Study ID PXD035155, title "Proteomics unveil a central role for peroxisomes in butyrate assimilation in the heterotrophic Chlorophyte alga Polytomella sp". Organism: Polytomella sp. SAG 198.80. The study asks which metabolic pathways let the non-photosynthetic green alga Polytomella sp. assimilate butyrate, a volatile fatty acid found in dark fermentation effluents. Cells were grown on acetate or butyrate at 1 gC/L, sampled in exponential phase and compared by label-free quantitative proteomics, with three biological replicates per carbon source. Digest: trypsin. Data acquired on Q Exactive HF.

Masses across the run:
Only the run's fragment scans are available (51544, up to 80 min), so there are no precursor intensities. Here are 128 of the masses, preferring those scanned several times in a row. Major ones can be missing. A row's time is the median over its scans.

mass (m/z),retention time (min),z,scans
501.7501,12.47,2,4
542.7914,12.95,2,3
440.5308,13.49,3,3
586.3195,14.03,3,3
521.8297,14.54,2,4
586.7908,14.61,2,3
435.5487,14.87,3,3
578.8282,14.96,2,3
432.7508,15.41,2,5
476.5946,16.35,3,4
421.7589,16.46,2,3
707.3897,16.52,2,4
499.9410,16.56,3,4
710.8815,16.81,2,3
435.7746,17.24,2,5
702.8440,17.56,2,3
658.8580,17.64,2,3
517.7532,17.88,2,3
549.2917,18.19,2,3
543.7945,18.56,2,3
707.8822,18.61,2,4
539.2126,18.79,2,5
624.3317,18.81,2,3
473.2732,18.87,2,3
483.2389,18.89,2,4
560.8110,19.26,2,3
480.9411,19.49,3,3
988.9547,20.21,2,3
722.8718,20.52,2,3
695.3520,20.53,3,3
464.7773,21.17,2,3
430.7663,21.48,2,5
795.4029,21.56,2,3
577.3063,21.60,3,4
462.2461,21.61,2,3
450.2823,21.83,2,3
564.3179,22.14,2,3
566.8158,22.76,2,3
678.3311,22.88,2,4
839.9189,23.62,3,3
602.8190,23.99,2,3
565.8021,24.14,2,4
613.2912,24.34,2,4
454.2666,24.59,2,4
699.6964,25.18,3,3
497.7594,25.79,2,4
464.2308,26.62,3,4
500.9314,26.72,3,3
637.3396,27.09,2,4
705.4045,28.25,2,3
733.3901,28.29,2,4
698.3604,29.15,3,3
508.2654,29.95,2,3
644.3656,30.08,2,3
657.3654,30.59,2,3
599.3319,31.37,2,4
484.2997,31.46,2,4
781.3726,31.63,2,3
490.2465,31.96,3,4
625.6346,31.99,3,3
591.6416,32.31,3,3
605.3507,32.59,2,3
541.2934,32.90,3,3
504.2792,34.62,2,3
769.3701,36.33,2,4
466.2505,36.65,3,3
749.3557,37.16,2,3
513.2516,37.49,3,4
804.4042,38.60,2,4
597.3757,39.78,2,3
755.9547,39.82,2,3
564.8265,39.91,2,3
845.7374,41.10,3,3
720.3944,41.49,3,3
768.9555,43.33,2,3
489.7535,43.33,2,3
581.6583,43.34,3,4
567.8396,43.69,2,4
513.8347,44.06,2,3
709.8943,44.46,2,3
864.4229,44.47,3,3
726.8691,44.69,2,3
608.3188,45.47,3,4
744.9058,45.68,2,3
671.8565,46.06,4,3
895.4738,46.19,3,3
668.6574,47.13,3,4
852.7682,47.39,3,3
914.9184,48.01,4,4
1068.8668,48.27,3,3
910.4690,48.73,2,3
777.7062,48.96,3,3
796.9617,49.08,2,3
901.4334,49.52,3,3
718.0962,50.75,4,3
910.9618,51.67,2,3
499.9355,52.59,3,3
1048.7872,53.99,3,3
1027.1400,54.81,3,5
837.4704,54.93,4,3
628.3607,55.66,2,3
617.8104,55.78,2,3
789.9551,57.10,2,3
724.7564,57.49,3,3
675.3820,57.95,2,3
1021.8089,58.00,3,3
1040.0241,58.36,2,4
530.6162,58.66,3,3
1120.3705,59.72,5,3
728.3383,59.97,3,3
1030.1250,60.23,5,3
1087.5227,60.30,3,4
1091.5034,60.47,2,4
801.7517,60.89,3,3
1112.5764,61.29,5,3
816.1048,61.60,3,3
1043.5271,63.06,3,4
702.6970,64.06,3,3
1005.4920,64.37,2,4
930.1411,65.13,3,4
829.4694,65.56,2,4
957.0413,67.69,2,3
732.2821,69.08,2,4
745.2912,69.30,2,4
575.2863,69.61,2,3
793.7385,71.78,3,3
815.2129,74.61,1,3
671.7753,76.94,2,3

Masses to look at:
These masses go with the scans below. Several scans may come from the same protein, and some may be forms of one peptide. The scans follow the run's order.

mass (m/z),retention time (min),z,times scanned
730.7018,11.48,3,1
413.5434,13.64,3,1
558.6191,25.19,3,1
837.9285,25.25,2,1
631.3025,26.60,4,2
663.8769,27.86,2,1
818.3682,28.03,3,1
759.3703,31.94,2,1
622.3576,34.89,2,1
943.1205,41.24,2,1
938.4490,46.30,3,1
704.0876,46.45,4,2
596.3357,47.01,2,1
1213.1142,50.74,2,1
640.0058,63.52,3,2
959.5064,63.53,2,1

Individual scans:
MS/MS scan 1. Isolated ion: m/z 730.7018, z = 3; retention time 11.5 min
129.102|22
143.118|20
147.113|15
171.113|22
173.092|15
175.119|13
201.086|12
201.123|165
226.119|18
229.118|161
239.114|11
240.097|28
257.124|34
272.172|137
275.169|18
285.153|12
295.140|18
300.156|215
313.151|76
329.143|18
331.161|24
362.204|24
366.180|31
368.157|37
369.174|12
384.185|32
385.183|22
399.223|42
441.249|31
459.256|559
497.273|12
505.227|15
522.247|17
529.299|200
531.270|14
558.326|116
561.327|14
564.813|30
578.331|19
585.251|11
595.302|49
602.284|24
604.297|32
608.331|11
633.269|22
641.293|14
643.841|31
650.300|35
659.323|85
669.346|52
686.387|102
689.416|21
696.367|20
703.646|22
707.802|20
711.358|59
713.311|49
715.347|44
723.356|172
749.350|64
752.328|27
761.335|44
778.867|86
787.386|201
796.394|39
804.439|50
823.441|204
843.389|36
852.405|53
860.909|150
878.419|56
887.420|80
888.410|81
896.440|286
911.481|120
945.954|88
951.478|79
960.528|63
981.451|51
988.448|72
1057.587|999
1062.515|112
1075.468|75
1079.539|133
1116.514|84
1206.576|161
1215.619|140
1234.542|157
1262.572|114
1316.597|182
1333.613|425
Peptide candidates:
#1 DIAVAEQQQQQQHQVPSGAK [confident, 99%]
Protein: Uncharacterized protein (PPAR00522_LOCUS6061, A0A7S0UVM6, Polytomella parva)
Annotated peaks: 459.256 is y5 | 896.440 is y16 2+ | 300.156 is b3 | 823.441 is y8 | 787.386 is y14-H2O 2+ | 723.356 is y13-H2O 2+ | 201.123 is a2 | 229.118 is b2 | 860.909 is y15 2+ | 558.326 is y6 | 1062.515 is y10-NH3 | 686.387 is y7 | 887.420 is y16-H2O 2+ | 313.151 is PSGA internal | 852.405 is y15-NH3 2+ | 669.346 is y7-NH3 | 595.302 is y11-H2O 2+ | 399.223 is b4 | 796.394 is y14 2+ | 441.249 is y5-H2O | 362.204 is y4 | 385.183 is QQQ internal | 129.102 is y1-H2O | 275.169 is y3 | 329.143 is AEQ internal | 147.113 is y1 | 173.092 is y4-NH3 2+ | 531.270 is y10-H2O 2+

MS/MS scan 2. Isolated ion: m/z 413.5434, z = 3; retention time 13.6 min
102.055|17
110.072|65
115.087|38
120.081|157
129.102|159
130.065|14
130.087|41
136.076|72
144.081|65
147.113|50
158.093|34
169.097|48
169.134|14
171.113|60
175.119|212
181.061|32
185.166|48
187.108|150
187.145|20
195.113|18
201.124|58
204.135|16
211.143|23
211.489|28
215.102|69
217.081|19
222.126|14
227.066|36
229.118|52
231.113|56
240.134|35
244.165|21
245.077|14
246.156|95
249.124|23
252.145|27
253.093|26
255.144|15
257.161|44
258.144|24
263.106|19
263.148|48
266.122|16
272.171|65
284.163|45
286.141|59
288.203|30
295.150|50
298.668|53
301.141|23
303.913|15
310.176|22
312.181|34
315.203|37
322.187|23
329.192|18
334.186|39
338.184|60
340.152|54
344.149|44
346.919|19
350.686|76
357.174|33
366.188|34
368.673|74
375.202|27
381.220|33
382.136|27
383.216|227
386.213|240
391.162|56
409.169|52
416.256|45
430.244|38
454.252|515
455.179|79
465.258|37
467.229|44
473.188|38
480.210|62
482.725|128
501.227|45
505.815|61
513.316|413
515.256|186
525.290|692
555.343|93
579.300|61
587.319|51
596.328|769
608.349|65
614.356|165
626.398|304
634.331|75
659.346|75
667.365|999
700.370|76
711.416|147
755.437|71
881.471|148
Peptide candidates:
#1 EDLDVAAAAAHR [confident, 99%]
Protein: Uncharacterized protein (PPAR00522_LOCUS6061, A0A7S0UVM6, Polytomella parva)
Annotated peaks: 667.365 is y7 | 596.328 is y6 | 525.290 is y5 | 454.252 is y4 | 383.216 is y3 | 175.119 is y1 | 187.108 is DV-CO internal | 455.179 is b4-H2O | 215.102 is DV internal | 110.072 is imm. H | 579.300 is y6-NH3 | 171.113 is VA internal | 286.141 is DVA internal | 201.124 is DL-CO internal | 340.152 is b3-H2O | 298.668 is y6 2+ | 229.118 is DL internal | 295.150 is y2-NH3 | 263.148 is y5 2+ | 334.186 is y7 2+ | 473.188 is b4 | 227.066 is b2-H2O | 158.093 is y1-NH3 | 312.181 is y2 | 366.188 is y3-NH3 | 217.081 is a2 | 102.055 is a1 | 245.077 is b2

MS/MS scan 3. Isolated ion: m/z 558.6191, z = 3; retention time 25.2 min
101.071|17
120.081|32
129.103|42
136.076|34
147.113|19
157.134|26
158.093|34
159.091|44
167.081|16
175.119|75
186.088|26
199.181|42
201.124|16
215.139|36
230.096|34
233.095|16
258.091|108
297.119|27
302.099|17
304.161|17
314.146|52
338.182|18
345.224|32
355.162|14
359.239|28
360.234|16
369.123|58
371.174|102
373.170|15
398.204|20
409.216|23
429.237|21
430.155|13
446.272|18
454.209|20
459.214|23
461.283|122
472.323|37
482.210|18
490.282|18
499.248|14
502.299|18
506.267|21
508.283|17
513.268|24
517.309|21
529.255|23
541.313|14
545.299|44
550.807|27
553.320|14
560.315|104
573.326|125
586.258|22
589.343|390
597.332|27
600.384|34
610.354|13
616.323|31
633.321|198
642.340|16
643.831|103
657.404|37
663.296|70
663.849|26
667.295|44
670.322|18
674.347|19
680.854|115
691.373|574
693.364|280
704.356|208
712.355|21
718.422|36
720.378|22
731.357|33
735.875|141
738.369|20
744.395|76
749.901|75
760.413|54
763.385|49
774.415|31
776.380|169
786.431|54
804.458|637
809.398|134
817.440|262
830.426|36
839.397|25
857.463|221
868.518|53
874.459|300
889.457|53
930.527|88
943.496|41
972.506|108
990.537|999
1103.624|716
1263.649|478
Peptide candidates:
#1 NAQPC(+57.02)LWLTETGKR [confident, 99%]
Protein: Eukaryotic translation initiation factor 3 subunit I (PPAR00522_LOCUS12993, A0A7S0V0Y0, Polytomella parva)
Annotated peaks: 990.537 is y8 | 1103.624 is y9 | 804.458 is y7 | 691.373 is y6 | 1263.649 is y10 | 735.875 is y12-H2O 2+ | 461.283 is y4 | 680.854 is y11 2+ | 258.091 is PC(+57.02) internal | 371.174 is PC(+57.02)L internal | 175.119 is y1 | 314.146 is b3 | 159.091 is imm. W | 215.139 is LT internal | 230.096 is PC(+57.02)-CO internal | 158.093 is a2 | 297.119 is b3-NH3 | 186.088 is b2 | 674.347 is y6-NH3 | 101.071 is imm. Q | 360.234 is y3

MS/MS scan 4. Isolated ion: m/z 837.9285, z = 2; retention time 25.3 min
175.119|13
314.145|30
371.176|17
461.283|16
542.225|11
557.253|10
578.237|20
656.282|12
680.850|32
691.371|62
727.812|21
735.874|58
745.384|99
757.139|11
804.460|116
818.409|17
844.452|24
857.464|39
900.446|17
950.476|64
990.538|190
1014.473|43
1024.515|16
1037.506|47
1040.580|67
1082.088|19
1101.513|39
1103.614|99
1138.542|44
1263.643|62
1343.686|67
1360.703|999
Peptide candidates:
#1 NAQPC(+57.02)LWLTETGKR picked at isotope +1 [confident, 99%]
Protein: Eukaryotic translation initiation factor 3 subunit I (PPAR00522_LOCUS12993, A0A7S0V0Y0, Polytomella parva)
Annotated peaks: 1360.703 is y11 | 990.538 is y8 | 804.460 is y7 | 1103.614 is y9 | 1343.686 is y11-NH3 | 1263.643 is y10 | 691.371 is y6 | 735.874 is y12-H2O 2+ | 680.850 is y11 2+ | 314.145 is b3 | 371.176 is PC(+57.02)L internal | 461.283 is y4 | 175.119 is y1 | 557.253 is PC(+57.02)LW internal

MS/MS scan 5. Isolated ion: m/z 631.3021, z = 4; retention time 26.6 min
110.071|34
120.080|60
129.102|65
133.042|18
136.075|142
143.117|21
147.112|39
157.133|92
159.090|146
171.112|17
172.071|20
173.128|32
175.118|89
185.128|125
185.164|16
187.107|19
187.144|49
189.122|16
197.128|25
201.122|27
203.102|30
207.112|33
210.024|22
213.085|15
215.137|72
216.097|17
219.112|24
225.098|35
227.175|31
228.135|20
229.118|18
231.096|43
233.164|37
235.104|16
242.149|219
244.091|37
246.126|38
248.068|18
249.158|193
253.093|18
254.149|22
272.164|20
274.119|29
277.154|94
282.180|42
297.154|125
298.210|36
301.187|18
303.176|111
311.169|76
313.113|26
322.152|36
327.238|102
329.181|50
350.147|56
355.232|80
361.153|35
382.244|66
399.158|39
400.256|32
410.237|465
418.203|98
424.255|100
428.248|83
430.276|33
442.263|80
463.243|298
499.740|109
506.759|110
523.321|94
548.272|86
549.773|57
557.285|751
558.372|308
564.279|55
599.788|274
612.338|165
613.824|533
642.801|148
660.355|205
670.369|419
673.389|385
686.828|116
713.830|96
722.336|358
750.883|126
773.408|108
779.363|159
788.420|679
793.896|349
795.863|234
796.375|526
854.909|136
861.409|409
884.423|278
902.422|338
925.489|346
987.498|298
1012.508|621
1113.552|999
Peptide candidates:
#1 IYWTEENSC(+57.02)LITSHDDGVVRK [confident, 99%]
Protein: Eukaryotic translation initiation factor 3 subunit I (PPAR00522_LOCUS12993, A0A7S0V0Y0, Polytomella parva)
Annotated peaks: 1113.552 is y10 | 557.285 is y10 2+ | 788.420 is y7 | 1012.508 is y9 | 613.824 is y11 2+ | 670.369 is y12 2+ | 673.389 is y6 | 793.896 is y14 2+ | 925.489 is y8 | 558.372 is y5 | 463.243 is y8 2+ | 249.158 is a2 | 159.090 is imm. W | 136.075 is imm. Y | 506.759 is y9 2+ | 277.154 is b2 | 548.272 is y10-H2O 2+ | 215.137 is IT internal | 129.102 is y1-H2O | 350.147 is YW internal | 564.279 is b4 | 187.144 is IT-CO internal | 231.096 is TE internal | 147.112 is y1 | 246.126 is C(+57.02)L-CO internal | 244.091 is EN internal | 322.152 is YW-CO internal | 361.153 is SC(+57.02)L internal | 225.098 is SH internal | 110.071 is imm. H | 227.175 is LI internal | 203.102 is TE-CO internal | 274.119 is C(+57.02)L internal | 197.128 is IT-H2O internal | 133.042 is imm. C(cam) | 253.093 is HD internal | 248.068 is SC(+57.02) internal | 216.097 is EN-CO internal | 213.085 is TE-H2O internal

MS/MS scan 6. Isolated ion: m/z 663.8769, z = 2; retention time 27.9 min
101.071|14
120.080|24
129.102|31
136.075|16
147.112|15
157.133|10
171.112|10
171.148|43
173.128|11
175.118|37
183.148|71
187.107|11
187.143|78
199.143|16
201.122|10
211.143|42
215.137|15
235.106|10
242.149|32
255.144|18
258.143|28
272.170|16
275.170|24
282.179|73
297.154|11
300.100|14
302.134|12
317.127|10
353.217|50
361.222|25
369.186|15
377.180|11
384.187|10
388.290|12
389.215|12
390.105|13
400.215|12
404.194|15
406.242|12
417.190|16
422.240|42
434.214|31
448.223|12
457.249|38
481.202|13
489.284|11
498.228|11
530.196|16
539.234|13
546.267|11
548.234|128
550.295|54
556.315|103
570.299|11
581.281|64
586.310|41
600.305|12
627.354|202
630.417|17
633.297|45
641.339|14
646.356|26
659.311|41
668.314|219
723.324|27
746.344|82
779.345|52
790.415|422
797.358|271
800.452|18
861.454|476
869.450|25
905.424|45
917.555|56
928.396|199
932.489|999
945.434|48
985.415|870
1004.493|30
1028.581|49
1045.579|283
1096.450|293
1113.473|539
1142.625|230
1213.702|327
Peptide candidates:
#1 LAPIAAYAVANPR [confident, 99%]
Protein: Uncharacterized protein (PPAR00522_LOCUS6061, A0A7S0UVM6, Polytomella parva)
Annotated peaks: 932.489 is y9 | 861.454 is y8 | 790.415 is y7 | 1045.579 is y10 | 1142.625 is y11 | 627.354 is y6 | 556.315 is y5 | 282.179 is b3 | 353.217 is APIA internal | 457.249 is y4 | 175.118 is y1 | 242.149 is AVA internal | 255.144 is y2-NH3 | 136.075 is imm. Y | 272.170 is y2 | 369.186 is y3-NH3 | 377.180 is AAYA internal | 157.133 is a2
Probably mixed in: TLQGMESFC(+57.02)VR (2+), giving 215.137 is b2 | 400.215 is b4 | 434.214 is y3 | 581.281 is y4 | 668.314 is y5 | 797.358 is y6 | 928.396 is y7 | 985.415 is y8 | 1113.473 is y9

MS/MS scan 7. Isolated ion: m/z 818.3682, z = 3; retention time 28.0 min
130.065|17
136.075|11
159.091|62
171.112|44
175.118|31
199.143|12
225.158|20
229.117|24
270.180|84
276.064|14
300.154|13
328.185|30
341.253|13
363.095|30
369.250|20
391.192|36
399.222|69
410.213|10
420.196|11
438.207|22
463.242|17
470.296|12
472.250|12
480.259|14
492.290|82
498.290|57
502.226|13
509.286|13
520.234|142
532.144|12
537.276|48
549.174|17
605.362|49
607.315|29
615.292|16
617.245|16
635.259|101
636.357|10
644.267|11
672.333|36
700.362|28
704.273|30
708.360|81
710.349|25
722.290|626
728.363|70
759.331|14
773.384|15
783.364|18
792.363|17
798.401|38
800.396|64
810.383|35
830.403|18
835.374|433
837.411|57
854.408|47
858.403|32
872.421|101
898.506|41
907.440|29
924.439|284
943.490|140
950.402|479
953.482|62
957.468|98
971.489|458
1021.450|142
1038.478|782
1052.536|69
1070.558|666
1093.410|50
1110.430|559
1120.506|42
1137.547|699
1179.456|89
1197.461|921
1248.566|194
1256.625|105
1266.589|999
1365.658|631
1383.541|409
Peptide candidates:
#1 IGTYVGHSGVVWSC(+57.02)DISDESER [confident, 99%]
Protein: Eukaryotic translation initiation factor 3 subunit I (PPAR00522_LOCUS12993, A0A7S0V0Y0, Polytomella parva)
Annotated peaks: 1197.461 is y10 | 1070.558 is b11 | 722.290 is y6 | 1110.430 is y9 | 950.402 is y8 | 971.489 is b10 | 835.374 is y7 | 1383.541 is y11 | 520.234 is y4 | 943.490 is a10 | 1256.625 is b12 | 635.259 is y5 | 872.421 is b9 | 1179.456 is y10-H2O | 728.363 is b7 | 953.482 is b10-H2O | 159.091 is imm. W | 1093.410 is y9-NH3 | 854.408 is b9-H2O | 171.112 is b2 | 391.192 is y3 | 672.333 is b13 2+ | 175.118 is y1 | 363.095 is SC(+57.02)D internal | 229.117 is DI internal | 549.174 is WSC(+57.02)D internal | 617.245 is y5-H2O | 276.064 is C(+57.02)D internal | 502.226 is y4-H2O | 199.143 is VV internal | 472.250 is VVWS internal | 136.075 is imm. Y

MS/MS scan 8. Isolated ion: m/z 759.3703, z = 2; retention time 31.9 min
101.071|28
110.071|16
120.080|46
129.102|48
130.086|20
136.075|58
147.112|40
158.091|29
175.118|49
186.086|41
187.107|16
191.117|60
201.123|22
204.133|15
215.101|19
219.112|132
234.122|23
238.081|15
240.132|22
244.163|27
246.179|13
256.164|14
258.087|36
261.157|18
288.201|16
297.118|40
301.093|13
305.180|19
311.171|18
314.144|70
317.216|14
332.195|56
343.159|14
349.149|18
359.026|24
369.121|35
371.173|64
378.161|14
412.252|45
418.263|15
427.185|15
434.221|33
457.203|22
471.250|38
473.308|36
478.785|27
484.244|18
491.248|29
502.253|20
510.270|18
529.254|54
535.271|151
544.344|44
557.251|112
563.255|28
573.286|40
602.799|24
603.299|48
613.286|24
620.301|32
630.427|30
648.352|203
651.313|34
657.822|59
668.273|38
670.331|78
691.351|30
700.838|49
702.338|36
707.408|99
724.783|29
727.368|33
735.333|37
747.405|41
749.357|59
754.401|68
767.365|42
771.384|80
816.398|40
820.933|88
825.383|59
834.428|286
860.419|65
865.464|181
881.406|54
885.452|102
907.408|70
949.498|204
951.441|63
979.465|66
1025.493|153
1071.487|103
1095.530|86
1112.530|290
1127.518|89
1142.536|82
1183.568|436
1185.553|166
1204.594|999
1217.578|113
Against scan 3, this peptide measures about 156.11 Da lighter. Recurring here: scan 3's b2 and b3. Moved by the same mass, divided by the ion's charge: scan 3's y4 to 305.180 (y3 here), y6 to 535.271 (y5 here), y7 to 648.352 (y6 here), y8 to 834.428 (y7 here), y11 2+ to 602.799 (y10 2+ here).
Peptide candidates:
#1 NAQPC(+57.02)LWLTETGK [confident, 99%]
Protein: Eukaryotic translation initiation factor 3 subunit I (PPAR00522_LOCUS12993, A0A7S0V0Y0, Polytomella parva)
Annotated peaks: 1204.594 is y10 | 834.428 is y7 | 648.352 is y6 | 535.271 is y5 | 557.251 is PC(+57.02)LW internal | 771.384 is PC(+57.02)LWLT internal | 670.331 is PC(+57.02)LWL internal | 314.144 is b3 | 371.173 is PC(+57.02)L internal | 657.822 is y11-H2O 2+ | 129.102 is y1-H2O | 186.086 is b2 | 297.118 is b3-NH3 | 573.286 is C(+57.02)LWL internal | 147.112 is y1 | 434.221 is y4 | 158.091 is a2 | 101.071 is imm. Q | 602.799 is y10 2+ | 130.086 is y1-NH3 | 305.180 is y3 | 187.107 is y2-NH3 | 204.133 is y2
Probably mixed in: AFIASC(+57.02)GTYANLVK (2+), giving 219.112 is b2 | 246.179 is y2 | 332.195 is b3 | 473.308 is y4 | 544.344 is y5 | 707.408 is y6 | 1112.530 is y10 | 1183.568 is y11

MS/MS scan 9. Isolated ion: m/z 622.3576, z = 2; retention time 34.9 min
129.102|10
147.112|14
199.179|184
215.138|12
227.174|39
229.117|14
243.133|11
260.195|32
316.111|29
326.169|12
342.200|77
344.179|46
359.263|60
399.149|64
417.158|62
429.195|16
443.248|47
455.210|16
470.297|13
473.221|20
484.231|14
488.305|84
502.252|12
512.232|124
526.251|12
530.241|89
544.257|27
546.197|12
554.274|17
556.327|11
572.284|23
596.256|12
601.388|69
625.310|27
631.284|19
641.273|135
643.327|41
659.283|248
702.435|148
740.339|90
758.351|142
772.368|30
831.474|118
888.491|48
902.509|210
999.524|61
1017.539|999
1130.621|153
Peptide candidates:
#1 IIDAETLEVIK [confident, 99%]
Protein: Eukaryotic translation initiation factor 3 subunit I (PPAR00522_LOCUS12993, A0A7S0V0Y0, Polytomella parva)
Annotated peaks: 1017.539 is y9 | 902.509 is y8 | 199.179 is a2 | 1130.621 is y10 | 702.435 is y6 | 831.474 is y7 | 488.305 is y4 | 342.200 is b3 | 601.388 is y5 | 417.158 is DAET internal | 999.524 is y9-H2O | 359.263 is y3 | 443.248 is y8-NH3 2+ | 344.179 is ETL internal | 643.327 is b6 | 227.174 is b2 | 260.195 is y2 | 316.111 is DAE internal | 625.310 is b6-H2O | 473.221 is ETLE internal | 429.195 is IDAE internal | 229.117 is ID internal | 147.112 is y1 | 470.297 is y4-H2O | 326.169 is ETL-H2O internal | 215.138 is TL internal | 243.133 is LE internal | 129.102 is y1-H2O

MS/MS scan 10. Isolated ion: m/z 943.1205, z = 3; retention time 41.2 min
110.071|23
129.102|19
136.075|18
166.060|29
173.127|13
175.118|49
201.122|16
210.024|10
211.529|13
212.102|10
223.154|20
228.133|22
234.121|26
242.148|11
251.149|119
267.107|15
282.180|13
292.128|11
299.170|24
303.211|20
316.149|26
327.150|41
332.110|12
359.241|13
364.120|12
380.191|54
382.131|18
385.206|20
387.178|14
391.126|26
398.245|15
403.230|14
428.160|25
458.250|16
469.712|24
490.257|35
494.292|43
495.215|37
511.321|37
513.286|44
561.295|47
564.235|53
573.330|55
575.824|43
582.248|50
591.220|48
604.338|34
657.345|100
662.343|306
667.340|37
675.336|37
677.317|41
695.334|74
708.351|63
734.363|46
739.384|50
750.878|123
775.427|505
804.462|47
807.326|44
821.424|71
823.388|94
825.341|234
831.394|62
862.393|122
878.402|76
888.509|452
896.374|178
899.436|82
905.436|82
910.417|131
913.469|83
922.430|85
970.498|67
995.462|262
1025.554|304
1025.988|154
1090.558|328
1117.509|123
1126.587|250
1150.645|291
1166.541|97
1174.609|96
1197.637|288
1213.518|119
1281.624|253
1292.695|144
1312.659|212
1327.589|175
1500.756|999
Peptide candidates:
#1 IHEDSIQDM(+15.99)QISTDATHLITASLDR picked at isotope +1 [probable, 95%]
Protein: Eukaryotic translation initiation factor 3 subunit I (PPAR00522_LOCUS12993, A0A7S0V0Y0, Polytomella parva)
Annotated peaks: 1500.756 is y14 | 775.427 is y7 | 888.509 is y8 | 662.343 is y6 | 750.878 is y14 2+ | 251.149 is b2 | 1213.518 is b10 | 823.388 is b7 | 695.334 is b6 | 380.191 is b3 | 564.235 is b5-H2O | 582.248 is b5 | 175.118 is y1 | 561.295 is y5 | 513.286 is y9 2+ | 677.317 is b6-H2O | 495.215 is b4 | 667.340 is a6 | 490.257 is y4 | 391.126 is QDM(+15.99) internal | 316.149 is DSI internal | 469.712 is b8 2+ | 110.071 is imm. H | 223.154 is a2 | 382.131 is HED internal | 201.122 is SI internal | 267.107 is HE internal | 403.230 is y3 | 173.127 is SI-CO internal | 364.120 is HED-H2O internal | 332.110 is EDS internal | 242.148 is IQ internal

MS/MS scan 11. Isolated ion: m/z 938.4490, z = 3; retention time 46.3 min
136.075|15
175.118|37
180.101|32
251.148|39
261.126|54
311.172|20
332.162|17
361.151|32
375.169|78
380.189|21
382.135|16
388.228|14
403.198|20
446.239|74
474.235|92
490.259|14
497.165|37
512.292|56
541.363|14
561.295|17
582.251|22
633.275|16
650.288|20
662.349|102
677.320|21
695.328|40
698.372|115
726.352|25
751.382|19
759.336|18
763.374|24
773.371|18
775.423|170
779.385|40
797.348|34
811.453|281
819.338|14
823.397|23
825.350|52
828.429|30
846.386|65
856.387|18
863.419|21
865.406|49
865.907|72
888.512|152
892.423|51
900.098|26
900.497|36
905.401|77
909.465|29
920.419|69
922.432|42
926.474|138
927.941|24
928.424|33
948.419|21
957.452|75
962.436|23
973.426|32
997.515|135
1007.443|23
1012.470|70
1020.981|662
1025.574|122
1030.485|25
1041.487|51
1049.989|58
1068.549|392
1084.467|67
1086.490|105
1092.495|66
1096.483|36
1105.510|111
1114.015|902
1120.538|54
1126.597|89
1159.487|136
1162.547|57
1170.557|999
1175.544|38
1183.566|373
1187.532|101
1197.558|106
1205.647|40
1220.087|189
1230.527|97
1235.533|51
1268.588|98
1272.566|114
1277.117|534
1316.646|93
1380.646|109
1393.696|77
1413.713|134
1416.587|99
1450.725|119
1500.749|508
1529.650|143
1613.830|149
Peptide candidates:
#1 IHEDSIQDMQISTDATHLITASLDR picked at isotope +3 [possible, 60%]
#2 IHEDSIQDMQ(+0.98)ISTDATHLITASLDR picked at isotope +2 [unlikely, 35%]
The extra dalton could be deamidation or an isotope peak.
Protein: Eukaryotic translation initiation factor 3 subunit I (PPAR00522_LOCUS12993, A0A7S0V0Y0, Polytomella parva)
Annotated peaks for the first candidate: 1500.749 is y14 | 775.423 is y7 | 888.512 is y8 | 1613.830 is y15 | 1413.713 is y13 | 1025.574 is y9 | 698.372 is y13-H2O 2+ | 662.349 is y6 | 1126.597 is y10 | 920.419 is b8-H2O | 1049.989 is y19-NH3 2+ | 695.328 is b6 | 251.148 is b2 | 175.118 is y1 | 823.397 is b7 | 582.251 is b5 | 677.320 is b6-H2O | 380.189 is b3 | 403.198 is b7-H2O 2+ | 561.295 is y5 | 490.259 is y4

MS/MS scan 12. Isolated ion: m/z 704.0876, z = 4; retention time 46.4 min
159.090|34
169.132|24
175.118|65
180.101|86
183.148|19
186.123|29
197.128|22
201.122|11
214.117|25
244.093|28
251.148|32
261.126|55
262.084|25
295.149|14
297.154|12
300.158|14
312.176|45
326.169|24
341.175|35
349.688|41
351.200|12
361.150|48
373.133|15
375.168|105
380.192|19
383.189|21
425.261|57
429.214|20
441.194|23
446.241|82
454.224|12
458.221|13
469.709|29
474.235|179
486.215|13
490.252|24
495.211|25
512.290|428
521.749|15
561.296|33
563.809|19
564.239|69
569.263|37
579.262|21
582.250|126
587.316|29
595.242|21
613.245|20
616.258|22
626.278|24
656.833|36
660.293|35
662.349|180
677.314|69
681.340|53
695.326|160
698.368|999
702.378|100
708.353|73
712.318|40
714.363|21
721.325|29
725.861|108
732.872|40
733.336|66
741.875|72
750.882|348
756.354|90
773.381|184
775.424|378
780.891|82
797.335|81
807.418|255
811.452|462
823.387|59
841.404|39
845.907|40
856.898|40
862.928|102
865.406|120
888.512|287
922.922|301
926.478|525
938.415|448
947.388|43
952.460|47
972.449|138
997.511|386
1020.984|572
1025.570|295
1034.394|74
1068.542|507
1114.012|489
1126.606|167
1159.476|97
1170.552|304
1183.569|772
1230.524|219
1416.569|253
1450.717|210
Peptide candidates:
#1 IHEDSIQDMQISTDATHLITASLDR picked at isotope +3 [likely, 65%]
#2 IHEDSIQDMQ(+0.98)ISTDATHLITASLDR picked at isotope +2 [unlikely, 35%]
The extra dalton could be deamidation or an isotope peak.
Protein: Eukaryotic translation initiation factor 3 subunit I (PPAR00522_LOCUS12993, A0A7S0V0Y0, Polytomella parva)
Annotated peaks for the first candidate: 698.368 is y13-H2O 2+ | 938.415 is b8 | 775.424 is y7 | 750.882 is y14 2+ | 1025.570 is y9 | 888.512 is y8 | 807.418 is y15 2+ | 662.349 is y6 | 1126.606 is y10 | 695.326 is b6 | 582.250 is b5 | 862.928 is y16-NH3 2+ | 741.875 is y14-H2O 2+ | 677.314 is b6-H2O | 564.239 is b5-H2O | 175.118 is y1 | 823.387 is b7 | 656.833 is y12 2+ | 561.296 is y5 | 251.148 is b2 | 469.709 is b8 2+ | 495.211 is b4 | 490.252 is y4 | 563.809 is y10 2+ | 380.192 is b3

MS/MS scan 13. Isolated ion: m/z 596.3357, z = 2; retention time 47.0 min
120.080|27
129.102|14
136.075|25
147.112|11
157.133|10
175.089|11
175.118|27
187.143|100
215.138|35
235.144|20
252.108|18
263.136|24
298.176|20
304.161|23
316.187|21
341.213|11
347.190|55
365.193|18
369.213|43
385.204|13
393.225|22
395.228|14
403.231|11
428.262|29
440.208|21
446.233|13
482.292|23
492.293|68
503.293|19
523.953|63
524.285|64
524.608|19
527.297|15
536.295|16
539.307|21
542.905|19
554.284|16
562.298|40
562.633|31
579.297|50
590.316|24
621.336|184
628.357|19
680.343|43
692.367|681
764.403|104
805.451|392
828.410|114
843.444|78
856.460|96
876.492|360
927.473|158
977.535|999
Peptide candidates:
#1 TLTALAEVFAR [confident, 99%]
Protein: Mitochondrial chaperone BCS1-like ATPase lid domain-containing protein (PPAR00522_LOCUS9340, A0A7S0UVA8, Polytomella parva)
Annotated peaks: 977.535 is y9 | 692.367 is y6 | 805.451 is y7 | 876.492 is y8 | 621.336 is y5 | 187.143 is a2 | 492.293 is y4 | 369.213 is b4-H2O | 215.138 is b2 | 120.080 is imm. F | 175.118 is y1 | 482.292 is b5-H2O | 393.225 is y3 | 316.187 is b3 | 298.176 is b3-H2O | 403.231 is y7 2+

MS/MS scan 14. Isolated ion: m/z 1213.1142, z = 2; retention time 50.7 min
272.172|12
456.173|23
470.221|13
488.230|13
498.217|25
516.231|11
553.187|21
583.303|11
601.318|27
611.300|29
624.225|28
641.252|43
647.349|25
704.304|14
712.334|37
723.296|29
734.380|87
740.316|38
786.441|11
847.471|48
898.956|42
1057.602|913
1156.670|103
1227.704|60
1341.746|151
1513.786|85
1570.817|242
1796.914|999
Peptide candidates:
#1 LTEDGLPEGGDNAVPIISFEVPR [confident, 99%]
Protein: Eukaryotic translation initiation factor 3 subunit I (PPAR00522_LOCUS12993, A0A7S0V0Y0, Polytomella parva)
Annotated peaks: 1796.914 is y17 | 1057.602 is y9 | 1570.817 is y15 | 1341.746 is y12 | 1156.670 is y10 | 734.380 is y6 | 1513.786 is y14 | 1227.704 is y11 | 847.471 is y7 | 898.956 is y17 2+ | 611.300 is b6-H2O | 647.349 is y5 | 498.217 is b5-H2O | 456.173 is PEGGD internal | 272.172 is y2 | 516.231 is b5

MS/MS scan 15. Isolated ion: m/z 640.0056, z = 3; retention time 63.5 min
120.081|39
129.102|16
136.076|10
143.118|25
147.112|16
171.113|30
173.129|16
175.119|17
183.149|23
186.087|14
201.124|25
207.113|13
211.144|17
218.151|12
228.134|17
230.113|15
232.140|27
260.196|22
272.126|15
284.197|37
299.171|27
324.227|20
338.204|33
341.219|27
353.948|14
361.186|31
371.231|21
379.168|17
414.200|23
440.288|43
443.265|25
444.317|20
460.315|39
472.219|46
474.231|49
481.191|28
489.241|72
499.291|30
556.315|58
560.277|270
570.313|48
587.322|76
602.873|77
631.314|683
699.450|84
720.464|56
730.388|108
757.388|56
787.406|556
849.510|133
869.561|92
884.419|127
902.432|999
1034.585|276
Peptide candidates:
#1 LSFSGLLNAIDGVAAQEGR [confident, 99%]
Protein: Mitochondrial chaperone BCS1-like ATPase lid domain-containing protein (PPAR00522_LOCUS9340, A0A7S0UVA8, Polytomella parva)
Annotated peaks: 902.432 is y9 | 631.314 is y6 | 787.406 is y8 | 560.277 is y5 | 884.419 is y9-H2O | 730.388 is y7 | 587.322 is b6-H2O | 489.241 is y4 | 474.231 is b5-H2O | 472.219 is y4-NH3 | 120.081 is imm. F | 284.197 is GLL internal | 361.186 is y3 | 171.113 is GL internal | 299.171 is LNA internal | 341.219 is LLN internal | 232.140 is y2 | 201.124 is b2 | 143.118 is GL-CO internal | 414.200 is NAID internal | 371.231 is SGLL internal | 175.119 is y1 | 228.134 is LN internal | 173.129 is a2 | 272.126 is y5-NH3 2+ | 186.087 is NA internal

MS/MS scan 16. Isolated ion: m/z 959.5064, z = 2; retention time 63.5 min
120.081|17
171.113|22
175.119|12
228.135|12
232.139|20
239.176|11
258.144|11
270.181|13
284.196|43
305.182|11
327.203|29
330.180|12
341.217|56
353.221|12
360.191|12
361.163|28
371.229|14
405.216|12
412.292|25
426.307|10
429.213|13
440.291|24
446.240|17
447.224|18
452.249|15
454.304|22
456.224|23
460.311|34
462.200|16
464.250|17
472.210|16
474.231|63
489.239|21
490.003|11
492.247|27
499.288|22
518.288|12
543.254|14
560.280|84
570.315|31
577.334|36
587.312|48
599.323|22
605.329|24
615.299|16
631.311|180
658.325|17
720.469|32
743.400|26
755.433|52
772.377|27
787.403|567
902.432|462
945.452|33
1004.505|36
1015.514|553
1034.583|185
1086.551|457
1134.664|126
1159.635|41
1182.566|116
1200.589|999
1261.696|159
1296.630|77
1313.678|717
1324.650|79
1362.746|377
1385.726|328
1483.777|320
Same neutral mass as scan 15, in a different charge state and at about the same time. Recurring here: that scan's y1, y2, y4, y5, y6, y8 and y9.
Peptide candidates:
#1 LSFSGLLNAIDGVAAQEGR [confident, 99%]
Protein: Mitochondrial chaperone BCS1-like ATPase lid domain-containing protein (PPAR00522_LOCUS9340, A0A7S0UVA8, Polytomella parva)
Annotated peaks: 1200.589 is y12 | 1313.678 is y13 | 787.403 is y8 | 1015.514 is y10 | 902.432 is y9 | 1086.551 is y11 | 1483.777 is y15 | 631.311 is y6 | 1182.566 is y12-H2O | 560.280 is y5 | 474.231 is b5-H2O | 341.217 is LLN internal | 587.312 is b6-H2O | 577.334 is a6 | 492.247 is b5 | 605.329 is b6 | 489.239 is y4 | 232.139 is y2 | 120.081 is imm. F | 464.250 is a5 | 472.210 is y4-NH3 | 543.254 is y5-NH3 | 371.229 is SGLL internal | 175.119 is y1 | 228.135 is LN internal | 330.180 is b3-H2O | 258.144 is SGL internal
Probably mixed in: VAIVGITGAVGQEFLTVLK (2+), giving 171.113 is b2 | 284.196 is b3 | 460.311 is y4 | 720.469 is y6 | 1034.583 is y9

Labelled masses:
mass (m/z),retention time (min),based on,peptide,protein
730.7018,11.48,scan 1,DIAVAEQQQQQQHQVPSGAK,Uncharacterized protein (A0A7S0UVM6)
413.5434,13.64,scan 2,EDLDVAAAAAHR,Uncharacterized protein (A0A7S0UVM6)
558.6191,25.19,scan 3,NAQPC(+57.02)LWLTETGKR,Eukaryotic translation initiation factor 3 subunit I (A0A7S0V0Y0)
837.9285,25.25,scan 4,NAQPC(+57.02)LWLTETGKR picked at isotope +1,Eukaryotic translation initiation factor 3 subunit I (A0A7S0V0Y0)
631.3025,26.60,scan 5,IYWTEENSC(+57.02)LITSHDDGVVRK,Eukaryotic translation initiation factor 3 subunit I (A0A7S0V0Y0)
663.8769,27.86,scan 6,LAPIAAYAVANPR,Uncharacterized protein (A0A7S0UVM6)
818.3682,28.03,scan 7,IGTYVGHSGVVWSC(+57.02)DISDESER,Eukaryotic translation initiation factor 3 subunit I (A0A7S0V0Y0)
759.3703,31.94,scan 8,NAQPC(+57.02)LWLTETGK,Eukaryotic translation initiation factor 3 subunit I (A0A7S0V0Y0)
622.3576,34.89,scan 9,IIDAETLEVIK,Eukaryotic translation initiation factor 3 subunit I (A0A7S0V0Y0)
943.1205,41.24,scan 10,IHEDSIQDM(+15.99)QISTDATHLITASLDR picked at isotope +1,Eukaryotic translation initiation factor 3 subunit I (A0A7S0V0Y0)
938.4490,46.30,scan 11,IHEDSIQDMQISTDATHLITASLDR picked at isotope +3 (uncertain),Eukaryotic translation initiation factor 3 subunit I (A0A7S0V0Y0)
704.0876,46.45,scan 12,IHEDSIQDMQISTDATHLITASLDR picked at isotope +3 (uncertain),Eukaryotic translation initiation factor 3 subunit I (A0A7S0V0Y0)
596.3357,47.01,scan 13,TLTALAEVFAR,Mitochondrial chaperone BCS1-like ATPase lid domain-containing protein (A0A7S0UVA8)
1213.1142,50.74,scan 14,LTEDGLPEGGDNAVPIISFEVPR,Eukaryotic translation initiation factor 3 subunit I (A0A7S0V0Y0)
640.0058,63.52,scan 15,LSFSGLLNAIDGVAAQEGR,Mitochondrial chaperone BCS1-like ATPase lid domain-containing protein (A0A7S0UVA8)
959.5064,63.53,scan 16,LSFSGLLNAIDGVAAQEGR,Mitochondrial chaperone BCS1-like ATPase lid domain-containing protein (A0A7S0UVA8)

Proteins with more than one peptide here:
- Scans 1, 2 and 6: 3 peptides of Uncharacterized protein (PPAR00522_LOCUS6061, A0A7S0UVM6, Polytomella parva). These scans cover residues 120-132, 272-283 and 310-329 of its 480 residues.
- Scans 3, 4, 5, 7, 8, 9, 10, 11, 12 and 14: 7 peptides of Eukaryotic translation initiation factor 3 subunit I (PPAR00522_LOCUS12993, A0A7S0V0Y0, Polytomella parva). These scans cover residues 31-66, 127-149, 160-180, 194-218 and 222-232 of its 333 residues.
- Scans 13, 15 and 16: 2 peptides of Mitochondrial chaperone BCS1-like ATPase lid domain-containing protein (PPAR00522_LOCUS9340, A0A7S0UVA8, Polytomella parva). These scans cover residues 103-121 and 375-385 of its 431 residues.